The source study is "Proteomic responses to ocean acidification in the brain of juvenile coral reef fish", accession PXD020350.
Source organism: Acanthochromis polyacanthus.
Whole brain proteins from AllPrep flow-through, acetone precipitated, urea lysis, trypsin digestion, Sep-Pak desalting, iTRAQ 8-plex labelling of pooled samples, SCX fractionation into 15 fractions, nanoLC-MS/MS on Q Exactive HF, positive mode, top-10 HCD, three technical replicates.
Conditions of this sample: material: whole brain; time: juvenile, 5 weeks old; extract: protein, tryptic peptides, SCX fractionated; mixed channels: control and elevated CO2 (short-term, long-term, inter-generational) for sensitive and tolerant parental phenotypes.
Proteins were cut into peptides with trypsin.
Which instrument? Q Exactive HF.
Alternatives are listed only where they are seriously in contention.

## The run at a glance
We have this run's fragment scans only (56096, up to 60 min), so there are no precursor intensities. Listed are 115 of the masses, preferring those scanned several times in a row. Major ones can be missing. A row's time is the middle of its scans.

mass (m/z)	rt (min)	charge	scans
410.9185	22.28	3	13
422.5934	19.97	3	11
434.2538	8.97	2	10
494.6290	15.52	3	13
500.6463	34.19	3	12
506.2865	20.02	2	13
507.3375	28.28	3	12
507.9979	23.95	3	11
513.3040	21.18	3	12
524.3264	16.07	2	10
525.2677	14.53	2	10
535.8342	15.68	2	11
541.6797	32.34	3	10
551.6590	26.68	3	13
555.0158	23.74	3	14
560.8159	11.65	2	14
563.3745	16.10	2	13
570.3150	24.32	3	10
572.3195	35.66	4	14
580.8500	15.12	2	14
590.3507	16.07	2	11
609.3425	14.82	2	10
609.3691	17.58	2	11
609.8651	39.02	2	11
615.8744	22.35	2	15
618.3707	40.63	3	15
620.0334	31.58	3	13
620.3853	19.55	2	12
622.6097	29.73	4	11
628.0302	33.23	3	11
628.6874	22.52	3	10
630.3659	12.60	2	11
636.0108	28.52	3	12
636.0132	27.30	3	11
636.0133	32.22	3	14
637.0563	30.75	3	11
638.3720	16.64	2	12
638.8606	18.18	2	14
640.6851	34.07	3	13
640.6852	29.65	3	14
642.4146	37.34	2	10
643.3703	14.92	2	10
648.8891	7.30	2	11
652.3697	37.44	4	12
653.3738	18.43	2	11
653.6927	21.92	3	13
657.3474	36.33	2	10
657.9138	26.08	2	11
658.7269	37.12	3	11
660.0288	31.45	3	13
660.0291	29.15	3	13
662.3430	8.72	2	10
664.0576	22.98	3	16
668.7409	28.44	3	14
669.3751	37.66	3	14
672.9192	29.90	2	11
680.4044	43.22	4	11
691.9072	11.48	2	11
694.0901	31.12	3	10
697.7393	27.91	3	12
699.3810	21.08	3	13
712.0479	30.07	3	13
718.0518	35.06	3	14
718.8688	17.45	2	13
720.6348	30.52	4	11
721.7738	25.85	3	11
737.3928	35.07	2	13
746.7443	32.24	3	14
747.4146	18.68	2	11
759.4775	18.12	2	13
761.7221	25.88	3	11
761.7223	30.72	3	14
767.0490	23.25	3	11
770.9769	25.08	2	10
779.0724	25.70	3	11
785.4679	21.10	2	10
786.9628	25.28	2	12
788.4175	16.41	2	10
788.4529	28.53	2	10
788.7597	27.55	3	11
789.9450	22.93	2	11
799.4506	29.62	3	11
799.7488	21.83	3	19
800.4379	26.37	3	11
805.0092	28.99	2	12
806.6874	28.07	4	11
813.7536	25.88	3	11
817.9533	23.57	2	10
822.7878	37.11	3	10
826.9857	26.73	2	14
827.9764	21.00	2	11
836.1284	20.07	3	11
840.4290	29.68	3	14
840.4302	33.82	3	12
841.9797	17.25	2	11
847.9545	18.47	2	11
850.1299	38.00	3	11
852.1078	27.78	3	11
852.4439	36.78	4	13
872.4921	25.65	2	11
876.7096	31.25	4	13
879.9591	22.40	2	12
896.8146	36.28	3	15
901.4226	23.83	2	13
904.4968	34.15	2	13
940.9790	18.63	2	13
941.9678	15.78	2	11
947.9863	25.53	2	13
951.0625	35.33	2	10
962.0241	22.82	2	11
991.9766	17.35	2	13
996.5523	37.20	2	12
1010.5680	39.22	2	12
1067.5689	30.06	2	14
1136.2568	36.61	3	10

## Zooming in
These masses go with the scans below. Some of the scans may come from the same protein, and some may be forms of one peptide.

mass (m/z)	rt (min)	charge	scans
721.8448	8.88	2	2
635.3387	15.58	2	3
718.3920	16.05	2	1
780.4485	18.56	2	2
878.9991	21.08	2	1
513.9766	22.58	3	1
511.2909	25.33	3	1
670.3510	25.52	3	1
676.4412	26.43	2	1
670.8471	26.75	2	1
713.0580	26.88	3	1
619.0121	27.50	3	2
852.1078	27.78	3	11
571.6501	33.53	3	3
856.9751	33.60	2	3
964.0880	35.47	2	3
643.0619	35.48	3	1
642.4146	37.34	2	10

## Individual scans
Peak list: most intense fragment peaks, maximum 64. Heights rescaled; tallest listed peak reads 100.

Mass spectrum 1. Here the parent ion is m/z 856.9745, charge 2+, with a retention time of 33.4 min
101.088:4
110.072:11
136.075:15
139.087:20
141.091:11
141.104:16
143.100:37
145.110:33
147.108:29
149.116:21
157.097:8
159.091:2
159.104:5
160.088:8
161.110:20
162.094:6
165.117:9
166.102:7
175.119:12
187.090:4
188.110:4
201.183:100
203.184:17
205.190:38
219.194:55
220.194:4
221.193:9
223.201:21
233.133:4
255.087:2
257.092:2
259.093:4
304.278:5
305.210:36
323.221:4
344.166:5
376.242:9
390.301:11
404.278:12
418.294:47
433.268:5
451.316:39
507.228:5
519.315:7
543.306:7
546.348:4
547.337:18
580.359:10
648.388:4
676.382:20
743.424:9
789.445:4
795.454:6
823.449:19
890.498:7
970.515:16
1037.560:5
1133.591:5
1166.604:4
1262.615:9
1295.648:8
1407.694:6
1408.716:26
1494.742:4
Rank 1: [+304.2054]-IEEFFYEK[+304.2054] (0.99)
Source protein: Endophilin-B1 (SH3GLB2, A0A3Q1HDG4)
Matched peaks: 418.29: b1; 451.32: y1; 305.21: tag ion; 676.38: b3; 823.45: b4; 547.34: b2; 970.52: b5; 136.08: Imm-Y; 390.30: a1; 580.36: y2; 743.42: y3; 1262.62: b7; 1295.65: y7; 890.50: y4; 795.45: a4; 1037.56: y5; 1133.59: b6; 1166.60: y6; 648.39: a3

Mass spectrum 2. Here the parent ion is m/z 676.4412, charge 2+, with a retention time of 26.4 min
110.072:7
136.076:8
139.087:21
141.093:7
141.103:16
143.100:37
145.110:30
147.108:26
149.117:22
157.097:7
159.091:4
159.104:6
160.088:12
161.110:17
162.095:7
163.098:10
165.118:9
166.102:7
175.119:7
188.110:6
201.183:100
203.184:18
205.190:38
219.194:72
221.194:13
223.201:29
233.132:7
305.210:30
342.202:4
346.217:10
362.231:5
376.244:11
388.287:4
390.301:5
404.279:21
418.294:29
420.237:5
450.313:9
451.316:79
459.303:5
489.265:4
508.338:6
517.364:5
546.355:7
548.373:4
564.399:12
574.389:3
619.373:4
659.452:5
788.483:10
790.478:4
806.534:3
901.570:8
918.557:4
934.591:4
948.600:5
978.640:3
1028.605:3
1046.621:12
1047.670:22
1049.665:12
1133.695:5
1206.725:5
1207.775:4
Rank 1: [+304.2054]-VLAAIEK[+304.2054] (0.25); [+304.2054]-VLAAEIK[+304.2054] (0.25); other (0.50)
The peaks leave doubt about the order of one residue pair.
Source protein: BAF chromatin remodeling complex subunit BCL7B b (A0A3Q1G9R3), if the peptide is right
Matched peaks (first sequence): 451.32: y1; 305.21: tag ion; 404.28: b1; 901.57: b6; 948.60: y6; 517.36: b2

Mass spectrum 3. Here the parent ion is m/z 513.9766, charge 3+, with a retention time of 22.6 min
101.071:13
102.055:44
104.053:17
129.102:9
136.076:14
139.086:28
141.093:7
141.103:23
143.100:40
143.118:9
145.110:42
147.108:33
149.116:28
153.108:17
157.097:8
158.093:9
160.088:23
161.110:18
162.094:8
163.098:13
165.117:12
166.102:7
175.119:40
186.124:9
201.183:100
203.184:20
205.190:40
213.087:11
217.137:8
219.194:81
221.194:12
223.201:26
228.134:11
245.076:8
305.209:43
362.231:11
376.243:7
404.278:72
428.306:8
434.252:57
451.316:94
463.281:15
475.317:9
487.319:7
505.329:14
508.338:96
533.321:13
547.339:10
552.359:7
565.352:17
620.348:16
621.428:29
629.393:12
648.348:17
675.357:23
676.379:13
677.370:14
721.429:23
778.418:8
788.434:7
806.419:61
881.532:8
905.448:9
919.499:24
Rank 1: [+304.2054]-VTN[+0.9840]GELLGK[+304.2054] (0.99)
Source protein: Endophilin-B1 (SH3GLB2, A0A3Q1HDG4)
Matched peaks: 508.34: y2; 451.32: y1; 404.28: b1; 806.42: b5; 102.06: Imm-E; 305.21: tag ion; 621.43: y3; 919.50: b6; 620.35: b3; 505.33: b2; 677.37: b4; 778.42: a5; 487.32: b2-H2O

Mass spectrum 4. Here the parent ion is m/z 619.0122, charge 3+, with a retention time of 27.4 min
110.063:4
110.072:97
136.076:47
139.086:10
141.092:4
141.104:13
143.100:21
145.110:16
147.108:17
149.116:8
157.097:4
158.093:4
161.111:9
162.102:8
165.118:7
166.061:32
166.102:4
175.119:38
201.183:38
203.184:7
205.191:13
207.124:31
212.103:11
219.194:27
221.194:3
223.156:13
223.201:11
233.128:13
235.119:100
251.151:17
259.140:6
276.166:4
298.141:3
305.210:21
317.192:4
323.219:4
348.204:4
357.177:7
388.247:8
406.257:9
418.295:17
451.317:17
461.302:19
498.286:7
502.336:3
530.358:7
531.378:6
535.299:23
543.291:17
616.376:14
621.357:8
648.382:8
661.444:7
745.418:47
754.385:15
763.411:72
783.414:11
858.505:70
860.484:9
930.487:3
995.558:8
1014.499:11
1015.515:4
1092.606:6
Rank 1: [+304.2054]-TELDPHLENLITR (0.99)
Source protein: a variant or close relative of Endophilin-B1 (SH3GLB2, A0A3Q1HDG4)
Matched peaks: 110.07: Imm-H; 763.41: b4; 858.51: y7; 745.42: y6; 175.12: y1; 535.30: b2; 305.21: tag ion; 616.38: y5; 406.26: b1; 995.56: y8; 648.38: b3; 357.18: int LEN; 498.29: y8++; 259.14: y2-NH3; 1092.61: y9; 276.17: y2; 348.20: int PHL; 158.09: y1-NH3; 502.34: y4
Probably co-isolated: [+304.2054]-LSDYFPK[+304.2054]PYPNPEAAR (4+, m/z 619.09): 317.19: y3; 543.29: y5; 754.39: y7; 783.41: b4; 930.49: b5; 1014.50: y9

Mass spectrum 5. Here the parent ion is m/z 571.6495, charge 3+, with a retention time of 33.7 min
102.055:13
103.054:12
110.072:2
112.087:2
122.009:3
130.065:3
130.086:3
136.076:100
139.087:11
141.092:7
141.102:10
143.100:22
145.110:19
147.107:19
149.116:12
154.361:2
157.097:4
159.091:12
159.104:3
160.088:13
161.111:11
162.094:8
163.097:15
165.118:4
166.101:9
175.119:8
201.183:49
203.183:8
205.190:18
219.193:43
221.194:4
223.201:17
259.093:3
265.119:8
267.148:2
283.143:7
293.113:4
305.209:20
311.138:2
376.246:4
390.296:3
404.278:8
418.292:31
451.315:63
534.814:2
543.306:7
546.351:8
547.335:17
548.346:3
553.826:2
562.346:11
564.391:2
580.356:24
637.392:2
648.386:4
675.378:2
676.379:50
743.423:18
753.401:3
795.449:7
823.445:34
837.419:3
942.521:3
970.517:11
Same neutral mass as scan 1, in a different charge state and at about the same time. The peaks in common include scan 1's b1, b2, b3, b4, b5, y1, y2 and y3.
Rank 1: [+304.2054]-IEEFFYEK[+304.2054] (0.99)
Source protein: Endophilin-B1 (SH3GLB2, A0A3Q1HDG4)
Matched peaks: 136.08: Imm-Y; 451.32: y1; 676.38: b3; 823.45: b4; 418.29: b1; 580.36: y2; 305.21: tag ion; 743.42: y3; 547.34: b2; 102.06: Imm-E; 562.35: y2-H2O; 970.52: b5; 265.12: int YE-CO; 795.45: a4; 283.14: int FY-CO; 293.11: int YE; 648.39: a3; 390.30: a1; 259.09: int EE; 942.52: a5; 311.14: int FY

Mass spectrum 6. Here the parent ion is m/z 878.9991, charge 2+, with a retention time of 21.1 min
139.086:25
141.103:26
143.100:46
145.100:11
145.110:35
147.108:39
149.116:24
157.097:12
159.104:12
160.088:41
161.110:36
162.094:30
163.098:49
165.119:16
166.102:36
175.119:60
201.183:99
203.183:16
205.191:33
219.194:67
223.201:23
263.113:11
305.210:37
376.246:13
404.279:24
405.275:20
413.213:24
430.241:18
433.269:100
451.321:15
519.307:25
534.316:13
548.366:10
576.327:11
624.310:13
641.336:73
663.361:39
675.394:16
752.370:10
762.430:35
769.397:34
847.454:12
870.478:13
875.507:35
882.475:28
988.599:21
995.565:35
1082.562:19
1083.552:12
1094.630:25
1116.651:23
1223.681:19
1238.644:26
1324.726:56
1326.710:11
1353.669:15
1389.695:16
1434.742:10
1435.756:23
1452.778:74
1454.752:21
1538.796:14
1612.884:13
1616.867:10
Rank 1: [+304.2054]-QTEVLLQPNPSAR (0.99)
Source protein: Endophilin-B1 (SH3GLB2, A0A3Q1HDG4)
Matched peaks: 433.27: b1; 641.34: y6; 175.12: y1; 1324.73: y12; 663.36: b3; 305.21: tag ion; 995.57: y9; 875.51: b5; 762.43: b4; 769.40: y7; 882.48: y8; 1094.63: y10; 413.21: y4-NH3; 1116.65: b7; 988.60: b6; 405.28: a1; 1223.68: y11; 430.24: y4; 624.31: y6-NH3; 534.32: b2; 870.48: precursor-NH3++; 752.37: y7-NH3

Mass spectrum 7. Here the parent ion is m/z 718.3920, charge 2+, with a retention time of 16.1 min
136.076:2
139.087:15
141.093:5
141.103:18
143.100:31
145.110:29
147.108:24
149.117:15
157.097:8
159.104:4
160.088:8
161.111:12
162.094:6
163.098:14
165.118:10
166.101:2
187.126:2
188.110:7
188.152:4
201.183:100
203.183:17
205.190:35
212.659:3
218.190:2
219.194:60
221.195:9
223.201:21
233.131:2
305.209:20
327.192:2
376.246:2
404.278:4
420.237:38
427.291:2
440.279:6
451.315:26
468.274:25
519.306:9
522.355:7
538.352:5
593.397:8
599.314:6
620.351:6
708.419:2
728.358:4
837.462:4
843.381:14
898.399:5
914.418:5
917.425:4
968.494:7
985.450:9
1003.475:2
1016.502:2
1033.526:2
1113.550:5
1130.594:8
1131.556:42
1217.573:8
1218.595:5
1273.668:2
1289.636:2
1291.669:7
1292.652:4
Rank 1: [+304.2054]-YMEDAAK[+304.2054] (0.99)
Source protein: Endophilin-B1 (SH3GLB2, A0A3Q1HDG4)
Matched peaks: 451.32: y1; 468.27: b1; 305.21: tag ion; 843.38: b4; 985.45: b6; 593.40: y3; 968.49: y6; 522.36: y2; 440.28: a1; 599.31: b2; 914.42: b5; 728.36: b3; 837.46: y5; 708.42: y4; 136.08: Imm-Y

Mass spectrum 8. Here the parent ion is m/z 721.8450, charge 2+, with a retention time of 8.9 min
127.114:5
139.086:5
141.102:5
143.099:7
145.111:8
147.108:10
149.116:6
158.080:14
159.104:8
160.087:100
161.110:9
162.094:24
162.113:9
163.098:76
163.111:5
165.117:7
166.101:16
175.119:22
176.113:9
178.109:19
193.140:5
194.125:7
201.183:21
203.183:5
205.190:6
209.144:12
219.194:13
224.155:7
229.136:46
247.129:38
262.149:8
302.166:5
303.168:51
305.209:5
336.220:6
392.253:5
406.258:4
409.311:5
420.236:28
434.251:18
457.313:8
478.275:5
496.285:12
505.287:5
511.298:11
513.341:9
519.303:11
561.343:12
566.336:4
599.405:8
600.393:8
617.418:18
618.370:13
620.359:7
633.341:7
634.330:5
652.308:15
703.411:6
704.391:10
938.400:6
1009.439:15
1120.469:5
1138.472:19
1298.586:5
Rank 1: [+304.2054]-EAGGGDSMTASR (0.90)
Source protein: sphingomyelin phosphodiesterase (A0A3Q1ELV5)
Matched peaks: 175.12: y1; 434.25: b1; 652.31: y6; 1009.44: b8; 262.15: y2; 938.40: y10; 305.21: tag ion; 505.29: b2; 406.26: a1

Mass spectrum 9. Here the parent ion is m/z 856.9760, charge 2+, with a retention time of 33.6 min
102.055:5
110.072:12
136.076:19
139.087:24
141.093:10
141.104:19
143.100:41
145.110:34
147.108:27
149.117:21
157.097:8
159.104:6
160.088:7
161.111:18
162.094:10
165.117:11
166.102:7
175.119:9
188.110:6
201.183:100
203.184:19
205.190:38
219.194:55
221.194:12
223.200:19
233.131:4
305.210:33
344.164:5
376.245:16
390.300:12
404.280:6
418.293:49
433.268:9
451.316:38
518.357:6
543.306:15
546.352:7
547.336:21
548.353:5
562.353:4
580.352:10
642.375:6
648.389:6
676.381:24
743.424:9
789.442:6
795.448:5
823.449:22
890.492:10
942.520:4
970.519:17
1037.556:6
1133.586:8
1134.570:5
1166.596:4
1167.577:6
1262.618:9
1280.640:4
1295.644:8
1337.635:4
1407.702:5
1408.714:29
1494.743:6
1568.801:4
Same precursor as scan 1 and at about the same time. Shared peaks include scan 1's b7, y1, y2, y3, y4, y5, y6 and y7.
Rank 1: [+304.2054]-IEEFFYEK[+304.2054] (0.90)
Source protein: Endophilin-B1 (SH3GLB2, A0A3Q1HDG4)
Matched peaks: 418.29: b1; 451.32: y1; 305.21: tag ion; 676.38: b3; 823.45: b4; 547.34: b2; 136.08: Imm-Y; 970.52: b5; 390.30: a1; 890.49: y4; 580.35: y2; 743.42: y3; 1262.62: b7; 1133.59: b6; 1295.64: y7; 1037.56: y5; 648.39: a3; 102.06: Imm-E; 795.45: a4; 1166.60: y6; 942.52: a5; 562.35: y2-H2O

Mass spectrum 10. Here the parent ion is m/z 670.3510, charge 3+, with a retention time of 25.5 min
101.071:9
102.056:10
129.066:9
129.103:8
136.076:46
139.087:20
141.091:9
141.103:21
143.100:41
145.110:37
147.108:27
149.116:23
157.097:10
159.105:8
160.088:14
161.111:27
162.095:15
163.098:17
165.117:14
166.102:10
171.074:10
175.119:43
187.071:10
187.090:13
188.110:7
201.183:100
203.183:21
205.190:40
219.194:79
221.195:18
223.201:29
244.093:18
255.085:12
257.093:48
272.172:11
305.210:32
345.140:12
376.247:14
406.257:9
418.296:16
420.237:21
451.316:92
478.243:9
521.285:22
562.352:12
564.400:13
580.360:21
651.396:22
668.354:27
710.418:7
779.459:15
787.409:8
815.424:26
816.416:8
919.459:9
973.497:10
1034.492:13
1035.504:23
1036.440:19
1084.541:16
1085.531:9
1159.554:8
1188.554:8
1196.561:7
Rank 1: [+304.2054]-TDFFTGADAGAAEK[+304.2054] (0.99)
Source protein: Nuclear migration protein nudC (A0A3Q1F780)
Matched peaks: 451.32: y1; 305.21: tag ion; 668.35: b3; 815.42: b4; 651.40: y3; 521.29: b2; 580.36: y2; 779.46: y5; 562.35: y2-H2O; 973.50: b6; 102.06: Imm-E; 406.26: b1; 1159.55: b8

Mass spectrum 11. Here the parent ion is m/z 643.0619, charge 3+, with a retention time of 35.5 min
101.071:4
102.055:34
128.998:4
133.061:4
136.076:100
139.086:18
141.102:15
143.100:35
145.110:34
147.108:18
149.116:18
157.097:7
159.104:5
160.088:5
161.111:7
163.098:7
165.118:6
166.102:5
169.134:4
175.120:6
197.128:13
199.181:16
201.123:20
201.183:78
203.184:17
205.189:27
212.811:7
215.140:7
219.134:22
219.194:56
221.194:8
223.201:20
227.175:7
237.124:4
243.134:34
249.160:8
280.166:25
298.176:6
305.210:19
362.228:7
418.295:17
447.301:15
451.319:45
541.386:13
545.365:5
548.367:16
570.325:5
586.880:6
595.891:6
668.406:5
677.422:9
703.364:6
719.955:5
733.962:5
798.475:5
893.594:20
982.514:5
Rank 1: [+304.2054]-GK[+304.2054]VPVTYLELLS (0.99)
Source protein: Endophilin-B1 (SH3GLB2, A0A3Q1HDG4)
Matched peaks: 136.08: Imm-Y; 102.06: Imm-E; 280.17: int PVT-H2O; 219.13: y2; 201.12: y2-H2O; 893.59: b3; 305.21: tag ion; 447.30: b3++; 677.42: b7++; 362.23: b1; 703.36: int PVTYLE; 298.18: int PVT; 595.89: b6++; 586.88: b6-H2O++; 733.96: b8++; 798.48: b9++; 668.41: b7-H2O++; 545.37: b5++

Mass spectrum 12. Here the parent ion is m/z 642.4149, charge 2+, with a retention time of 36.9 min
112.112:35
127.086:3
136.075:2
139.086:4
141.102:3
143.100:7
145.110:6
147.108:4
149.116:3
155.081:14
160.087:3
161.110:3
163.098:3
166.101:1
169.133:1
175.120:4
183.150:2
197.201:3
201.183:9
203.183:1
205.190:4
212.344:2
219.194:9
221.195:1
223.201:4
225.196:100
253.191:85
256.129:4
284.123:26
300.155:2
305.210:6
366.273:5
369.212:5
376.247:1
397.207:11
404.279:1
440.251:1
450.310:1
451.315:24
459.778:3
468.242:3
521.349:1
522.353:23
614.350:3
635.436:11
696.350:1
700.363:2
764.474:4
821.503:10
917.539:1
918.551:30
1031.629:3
Rank 1: no peptide assigned

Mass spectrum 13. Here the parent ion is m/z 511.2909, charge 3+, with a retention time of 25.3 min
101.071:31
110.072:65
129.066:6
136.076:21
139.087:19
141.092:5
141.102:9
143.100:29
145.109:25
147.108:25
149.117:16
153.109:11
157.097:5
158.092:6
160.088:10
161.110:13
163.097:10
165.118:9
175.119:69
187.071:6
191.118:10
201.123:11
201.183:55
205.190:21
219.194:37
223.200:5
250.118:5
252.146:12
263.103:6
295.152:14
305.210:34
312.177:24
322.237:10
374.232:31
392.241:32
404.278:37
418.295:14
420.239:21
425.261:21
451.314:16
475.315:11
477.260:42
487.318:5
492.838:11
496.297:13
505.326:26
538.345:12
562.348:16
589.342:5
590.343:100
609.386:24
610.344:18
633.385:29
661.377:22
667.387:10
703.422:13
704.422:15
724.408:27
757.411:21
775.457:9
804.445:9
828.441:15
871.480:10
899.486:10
Rank 1: [+304.2054]-SLQAAFNALHR (0.99)
Source protein: Glypican-1 (A0A3Q1FNK1)
Matched peaks: 175.12: y1; 110.07: Imm-H; 305.21: tag ion; 392.24: b1; 101.07: Imm-Q; 633.39: b3; 505.33: b2; 312.18: y2; 757.41: y6; 425.26: y3; 610.34: y5; 704.42: b4; 828.44: y7; 295.15: y2-NH3; 496.30: y4; 899.49: y8; 775.46: b5; 158.09: y1-NH3; 487.32: b2-H2O

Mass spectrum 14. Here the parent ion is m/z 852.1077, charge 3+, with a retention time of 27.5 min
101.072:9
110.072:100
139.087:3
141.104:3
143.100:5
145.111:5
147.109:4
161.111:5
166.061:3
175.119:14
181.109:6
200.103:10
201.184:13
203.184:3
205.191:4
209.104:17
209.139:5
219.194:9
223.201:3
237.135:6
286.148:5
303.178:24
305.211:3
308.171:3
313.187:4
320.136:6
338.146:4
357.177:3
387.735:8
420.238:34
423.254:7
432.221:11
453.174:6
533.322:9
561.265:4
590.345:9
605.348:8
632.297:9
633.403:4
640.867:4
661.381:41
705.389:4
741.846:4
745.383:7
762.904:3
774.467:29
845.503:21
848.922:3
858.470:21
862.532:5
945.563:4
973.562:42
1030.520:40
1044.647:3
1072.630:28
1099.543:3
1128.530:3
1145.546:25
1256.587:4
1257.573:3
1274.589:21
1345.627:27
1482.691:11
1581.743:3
Rank 1: no confident match

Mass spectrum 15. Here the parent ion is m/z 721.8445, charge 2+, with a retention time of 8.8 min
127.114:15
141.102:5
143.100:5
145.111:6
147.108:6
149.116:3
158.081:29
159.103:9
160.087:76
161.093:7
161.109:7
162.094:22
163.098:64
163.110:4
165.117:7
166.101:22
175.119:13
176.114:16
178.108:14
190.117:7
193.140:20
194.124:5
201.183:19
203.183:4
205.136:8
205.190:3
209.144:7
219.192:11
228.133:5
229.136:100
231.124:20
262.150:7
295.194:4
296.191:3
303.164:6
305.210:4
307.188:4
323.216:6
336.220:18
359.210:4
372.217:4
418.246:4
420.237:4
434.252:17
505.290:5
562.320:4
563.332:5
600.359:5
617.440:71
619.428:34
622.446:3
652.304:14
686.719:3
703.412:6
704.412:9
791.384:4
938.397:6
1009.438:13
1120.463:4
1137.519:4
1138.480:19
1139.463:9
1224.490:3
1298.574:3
The same precursor as scan 8 and at about the same time. Shared peaks include that scan's b1, b2, b8, y1, y2, y6 and y10.
Rank 1: [+304.2054]-EAGGGDSMTASR (0.90)
Source protein: sphingomyelin phosphodiesterase (A0A3Q1ELV5)
Matched peaks: 434.25: b1; 652.30: y6; 175.12: y1; 1009.44: b8; 262.15: y2; 938.40: y10; 505.29: b2; 791.38: b6; 305.21: tag ion; 562.32: b3

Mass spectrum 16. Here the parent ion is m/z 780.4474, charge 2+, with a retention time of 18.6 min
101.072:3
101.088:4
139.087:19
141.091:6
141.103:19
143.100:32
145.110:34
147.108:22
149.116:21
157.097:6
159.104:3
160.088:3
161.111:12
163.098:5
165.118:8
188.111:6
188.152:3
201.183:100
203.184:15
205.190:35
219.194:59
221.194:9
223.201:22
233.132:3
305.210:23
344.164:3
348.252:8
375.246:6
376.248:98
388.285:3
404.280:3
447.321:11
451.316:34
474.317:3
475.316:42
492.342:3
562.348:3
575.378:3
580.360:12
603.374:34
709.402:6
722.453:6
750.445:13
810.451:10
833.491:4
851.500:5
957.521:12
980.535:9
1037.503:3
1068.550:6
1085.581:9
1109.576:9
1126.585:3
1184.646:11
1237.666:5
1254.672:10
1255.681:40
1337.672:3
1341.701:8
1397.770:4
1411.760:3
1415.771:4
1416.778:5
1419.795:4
Rank 1: [+304.2054]-AVQFTEEK[+304.2054] (0.99)
Source protein: Endophilin-B1 (SH3GLB2, A0A3Q1HDG4)
Matched peaks: 376.25: b1; 475.32: b2; 603.37: b3; 451.32: y1; 305.21: tag ion; 750.45: b4; 580.36: y2; 957.52: y5; 1184.65: y7; 447.32: a2; 810.45: y4; 1109.58: b7; 1085.58: y6; 980.54: b6; 348.25: a1; 1068.55: y6-NH3; 709.40: y3; 722.45: a4; 851.50: b5; 833.49: b5-H2O; 575.38: a3; 562.35: y2-H2O; 101.07: Imm-Q

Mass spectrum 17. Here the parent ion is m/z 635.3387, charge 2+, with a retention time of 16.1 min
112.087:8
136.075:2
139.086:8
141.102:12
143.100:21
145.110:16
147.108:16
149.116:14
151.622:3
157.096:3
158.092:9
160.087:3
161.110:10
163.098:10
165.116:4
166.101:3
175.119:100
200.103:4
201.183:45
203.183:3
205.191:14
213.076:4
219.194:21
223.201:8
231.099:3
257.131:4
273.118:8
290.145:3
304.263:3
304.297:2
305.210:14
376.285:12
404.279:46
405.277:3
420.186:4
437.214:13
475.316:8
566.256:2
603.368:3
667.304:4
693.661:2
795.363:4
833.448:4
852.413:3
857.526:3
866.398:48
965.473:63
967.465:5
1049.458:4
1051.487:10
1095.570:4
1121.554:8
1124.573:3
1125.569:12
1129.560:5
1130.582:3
Rank 1: [+304.2054]-VAQTEFDR (0.99)
Source protein: Endophilin-B1 (SH3GLB2, A0A3Q1HDG4)
Matched peaks: 175.12: y1; 866.40: y7; 404.28: b1; 305.21: tag ion; 437.21: y3; 376.29: a1; 158.09: y1-NH3; 112.09: Imm-R-NH3; 475.32: b2; 273.12: y2-NH3; 667.30: y5; 795.36: y6; 420.19: y3-NH3; 200.10: int AQ; 1095.57: b7; 231.10: int TE; 290.15: y2; 566.26: y4

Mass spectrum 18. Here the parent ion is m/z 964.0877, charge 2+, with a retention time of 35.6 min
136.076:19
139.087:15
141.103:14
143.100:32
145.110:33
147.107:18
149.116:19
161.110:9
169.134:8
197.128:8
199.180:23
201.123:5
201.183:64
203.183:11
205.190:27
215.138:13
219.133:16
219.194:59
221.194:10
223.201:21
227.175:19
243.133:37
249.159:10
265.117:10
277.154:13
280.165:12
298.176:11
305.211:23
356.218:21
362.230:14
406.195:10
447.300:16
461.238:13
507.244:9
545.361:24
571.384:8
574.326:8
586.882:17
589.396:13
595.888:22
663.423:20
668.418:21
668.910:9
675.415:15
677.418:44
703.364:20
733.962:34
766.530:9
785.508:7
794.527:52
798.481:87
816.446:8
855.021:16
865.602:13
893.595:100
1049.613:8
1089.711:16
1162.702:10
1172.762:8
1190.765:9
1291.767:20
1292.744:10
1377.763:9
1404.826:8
Same neutral mass as scan 11, at another charge and at about the same time. The peaks in common include that scan's b1, b3, b6++, b7++, b8++, b9++ and y2.
Rank 1: [+304.2054]-GK[+304.2054]VPVTYLELLS (0.99)
Source protein: Endophilin-B1 (SH3GLB2, A0A3Q1HDG4)
Matched peaks: 893.60: b3; 798.48: b9++; 794.53: b2; 677.42: b7++; 733.96: b8++; 305.21: tag ion; 595.89: b6++; 356.22: int LEL; 668.42: b7-H2O++; 703.36: int PVTYLE; 136.08: Imm-Y; 586.88: b6-H2O++; 219.13: y2; 1089.71: b5; 855.02: b10++; 362.23: b1; 461.24: int PVTY; 865.60: a3; 280.17: int PVT-H2O; 298.18: int PVT; 406.20: int YLE; 668.91: b7-NH3++; 507.24: int TYLE; 766.53: a2; 1190.77: b6; 1172.76: b6-H2O; 201.12: y2-H2O

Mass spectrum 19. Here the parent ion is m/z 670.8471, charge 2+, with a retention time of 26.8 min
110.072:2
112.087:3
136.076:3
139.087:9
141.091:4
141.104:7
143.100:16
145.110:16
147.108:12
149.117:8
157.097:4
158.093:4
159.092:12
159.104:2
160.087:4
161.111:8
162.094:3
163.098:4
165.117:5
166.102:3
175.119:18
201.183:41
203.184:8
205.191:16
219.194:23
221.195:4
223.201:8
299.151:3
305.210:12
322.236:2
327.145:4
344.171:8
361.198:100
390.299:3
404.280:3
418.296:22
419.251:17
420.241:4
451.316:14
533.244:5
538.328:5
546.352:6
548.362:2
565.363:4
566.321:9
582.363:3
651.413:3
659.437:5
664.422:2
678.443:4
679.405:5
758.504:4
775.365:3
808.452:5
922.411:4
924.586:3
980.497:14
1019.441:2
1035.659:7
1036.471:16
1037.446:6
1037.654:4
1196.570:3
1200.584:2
Rank 1: [+304.2054]-NFLEGDWR (0.99)
Source protein: Endophilin-B1 (SH3GLB2, A0A3Q1HDG4)
Matched peaks: 361.20: y2; 175.12: y1; 419.25: b1; 980.50: b6; 305.21: tag ion; 159.09: Imm-W; 566.32: b2; 344.17: y2-NH3; 679.41: b3; 533.24: y4; 538.33: a2; 808.45: b4; 158.09: y1-NH3; 775.37: y6; 112.09: Imm-R-NH3; 651.41: a3

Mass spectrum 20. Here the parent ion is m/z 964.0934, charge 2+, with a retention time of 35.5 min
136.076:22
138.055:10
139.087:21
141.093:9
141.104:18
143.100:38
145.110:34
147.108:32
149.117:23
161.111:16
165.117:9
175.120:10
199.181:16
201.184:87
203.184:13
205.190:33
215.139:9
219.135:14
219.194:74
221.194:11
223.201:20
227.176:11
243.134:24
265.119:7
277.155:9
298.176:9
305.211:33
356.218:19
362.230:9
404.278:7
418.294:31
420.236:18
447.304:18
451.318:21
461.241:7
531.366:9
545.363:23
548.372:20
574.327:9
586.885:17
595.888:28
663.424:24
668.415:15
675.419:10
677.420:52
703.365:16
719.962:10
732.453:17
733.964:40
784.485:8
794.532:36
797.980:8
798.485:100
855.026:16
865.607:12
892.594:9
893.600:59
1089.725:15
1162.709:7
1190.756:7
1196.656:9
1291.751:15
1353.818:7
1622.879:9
Same neutral mass as scan 11, in a different charge state and at about the same time. The peaks in common include that scan's b1, b3, b6++, b7++, b8++, b9++ and y2.
Rank 1: [+304.2054]-GK[+304.2054]VPVTYLELLS (0.99)
Source protein: Endophilin-B1 (SH3GLB2, A0A3Q1HDG4)
Matched peaks: 798.49: b9++; 893.60: b3; 677.42: b7++; 733.96: b8++; 794.53: b2; 305.21: tag ion; 595.89: b6++; 136.08: Imm-Y; 356.22: int LEL; 586.89: b6-H2O++; 855.03: b10++; 703.37: int PVTYLE; 668.42: b7-H2O++; 1089.73: b5; 219.14: y2; 865.61: a3; 362.23: b1; 298.18: int PVT; 574.33: int PVTYL; 461.24: int PVTY; 1190.76: b6; 1353.82: b7

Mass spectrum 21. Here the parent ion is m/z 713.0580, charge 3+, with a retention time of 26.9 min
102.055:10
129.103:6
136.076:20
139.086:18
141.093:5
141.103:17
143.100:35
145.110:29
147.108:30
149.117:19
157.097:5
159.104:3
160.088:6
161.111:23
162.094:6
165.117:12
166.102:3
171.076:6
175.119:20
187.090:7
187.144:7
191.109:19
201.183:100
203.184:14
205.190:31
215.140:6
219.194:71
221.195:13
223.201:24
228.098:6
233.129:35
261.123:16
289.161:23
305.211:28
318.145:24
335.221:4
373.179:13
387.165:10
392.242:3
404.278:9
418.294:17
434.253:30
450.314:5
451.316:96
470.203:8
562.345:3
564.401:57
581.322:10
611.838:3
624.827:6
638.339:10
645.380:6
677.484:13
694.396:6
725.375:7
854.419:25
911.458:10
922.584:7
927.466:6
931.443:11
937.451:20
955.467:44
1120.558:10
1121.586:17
Rank 1: [+304.2054]-EFGSETPYGSTLIK[+304.2054] (0.99)
Source protein: Endophilin-B1 (SH3GLB2, A0A3Q1HDG4)
Matched peaks: 451.32: y1; 564.40: y2; 955.47: b6; 434.25: b1; 305.21: tag ion; 854.42: b5; 318.15: int PYG; 136.08: Imm-Y; 937.45: b6-H2O; 677.48: y3; 581.32: b2; 102.06: Imm-E; 638.34: b3; 725.38: b4; 922.58: y6; 927.47: a6

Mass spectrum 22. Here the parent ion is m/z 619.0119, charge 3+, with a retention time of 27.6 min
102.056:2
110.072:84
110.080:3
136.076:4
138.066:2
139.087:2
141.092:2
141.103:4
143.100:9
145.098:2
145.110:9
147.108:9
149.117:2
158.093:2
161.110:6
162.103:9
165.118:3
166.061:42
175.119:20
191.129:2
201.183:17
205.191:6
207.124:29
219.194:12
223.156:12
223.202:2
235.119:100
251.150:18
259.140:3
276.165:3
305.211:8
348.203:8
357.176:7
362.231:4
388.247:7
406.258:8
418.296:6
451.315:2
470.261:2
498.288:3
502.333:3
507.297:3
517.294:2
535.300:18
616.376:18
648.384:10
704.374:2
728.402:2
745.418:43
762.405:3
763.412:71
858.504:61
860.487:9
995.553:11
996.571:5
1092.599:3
The same precursor as scan 4 and at about the same time. The peaks in common include that scan's y2, y4, y5, y6, y7, y8, y8++ and y9.
Rank 1: [+304.2054]-TELDPHLENLITR (0.99)
Source protein: a variant or close relative of Endophilin-B1 (SH3GLB2, A0A3Q1HDG4)
Matched peaks: 235.12: int PH; 110.07: Imm-H; 763.41: b4; 858.50: y7; 745.42: y6; 207.12: int PH-CO; 175.12: y1; 616.38: y5; 535.30: b2; 251.15: int HL; 223.16: int HL-CO; 995.55: y8; 648.38: b3; 305.21: tag ion; 406.26: b1; 348.20: int PHL; 357.18: int LEN; 1092.60: y9; 498.29: y8++; 276.17: y2; 502.33: y4; 259.14: y2-NH3; 470.26: int LENL; 158.09: y1-NH3; 704.37: int PHLENL; 102.06: Imm-E; 728.40: y6-NH3; 517.29: b2-H2O

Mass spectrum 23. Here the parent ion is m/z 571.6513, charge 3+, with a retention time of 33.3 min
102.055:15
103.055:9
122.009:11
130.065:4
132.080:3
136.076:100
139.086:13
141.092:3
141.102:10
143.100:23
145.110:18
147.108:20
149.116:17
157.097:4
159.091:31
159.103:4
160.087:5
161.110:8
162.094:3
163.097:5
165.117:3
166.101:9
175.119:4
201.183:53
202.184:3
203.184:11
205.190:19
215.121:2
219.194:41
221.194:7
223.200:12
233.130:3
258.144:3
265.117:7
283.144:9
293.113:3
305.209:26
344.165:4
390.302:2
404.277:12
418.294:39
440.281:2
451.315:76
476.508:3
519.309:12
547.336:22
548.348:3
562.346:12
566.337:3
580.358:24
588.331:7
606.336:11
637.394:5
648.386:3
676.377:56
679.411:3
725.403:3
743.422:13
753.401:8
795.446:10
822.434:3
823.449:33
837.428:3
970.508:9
The same neutral mass as scan 1, in a different charge state and at about the same time. Recurring here: scan 1's b1, b2, b3, b4, b5, y1, y2 and y3.
Rank 1: [+304.2054]-IEEFFYEK[+304.2054] (0.99)
Source protein: Endophilin-B1 (SH3GLB2, A0A3Q1HDG4)
Matched peaks: 136.08: Imm-Y; 451.32: y1; 676.38: b3; 418.29: b1; 823.45: b4; 305.21: tag ion; 580.36: y2; 547.34: b2; 102.06: Imm-E; 743.42: y3; 562.35: y2-H2O; 795.45: a4; 970.51: b5; 265.12: int YE-CO; 725.40: y3-H2O; 648.39: a3; 293.11: int YE; 390.30: a1

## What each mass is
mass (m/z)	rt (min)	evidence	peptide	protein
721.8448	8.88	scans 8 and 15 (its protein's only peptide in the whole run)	[+304.2054]-EAGGGDSMTASR	sphingomyelin phosphodiesterase (A0A3Q1ELV5) (rests on one peptide)
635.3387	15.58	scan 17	[+304.2054]-VAQTEFDR	SH3GLB2
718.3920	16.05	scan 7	[+304.2054]-YMEDAAK[+304.2054]	SH3GLB2
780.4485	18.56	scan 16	[+304.2054]-AVQFTEEK[+304.2054]	SH3GLB2
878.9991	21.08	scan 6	[+304.2054]-QTEVLLQPNPSAR	SH3GLB2
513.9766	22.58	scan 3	[+304.2054]-VTN[+0.9840]GELLGK[+304.2054]	SH3GLB2
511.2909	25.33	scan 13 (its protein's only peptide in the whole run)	[+304.2054]-SLQAAFNALHR	Glypican-1 (A0A3Q1FNK1) (rests on one peptide)
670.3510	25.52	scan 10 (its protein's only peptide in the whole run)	[+304.2054]-TDFFTGADAGAAEK[+304.2054]	Nuclear migration protein nudC (A0A3Q1F780) (rests on one peptide)
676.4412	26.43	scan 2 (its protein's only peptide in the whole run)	[+304.2054]-VLAAIEK[+304.2054] (only a guess)	BAF chromatin remodeling complex subunit BCL7B b (A0A3Q1G9R3), if the peptide is right (rests on one peptide)
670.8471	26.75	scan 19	[+304.2054]-NFLEGDWR	SH3GLB2
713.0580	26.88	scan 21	[+304.2054]-EFGSETPYGSTLIK[+304.2054]	SH3GLB2
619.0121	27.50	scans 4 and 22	[+304.2054]-TELDPHLENLITR	a variant or close relative of SH3GLB2
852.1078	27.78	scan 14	not assigned	-
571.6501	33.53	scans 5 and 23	[+304.2054]-IEEFFYEK[+304.2054]	SH3GLB2
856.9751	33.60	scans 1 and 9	[+304.2054]-IEEFFYEK[+304.2054]	SH3GLB2
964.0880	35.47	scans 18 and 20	[+304.2054]-GK[+304.2054]VPVTYLELLS	SH3GLB2
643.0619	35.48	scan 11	[+304.2054]-GK[+304.2054]VPVTYLELLS	SH3GLB2
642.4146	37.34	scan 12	not assigned	-

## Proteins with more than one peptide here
- Scans 1, 3, 4, 5, 6, 7, 9, 11, 16, 17, 18, 19, 20, 21, 22 and 23: 10 peptides of Endophilin-B1 (SH3GLB2, A0A3Q1HDG4) or of its close relatives.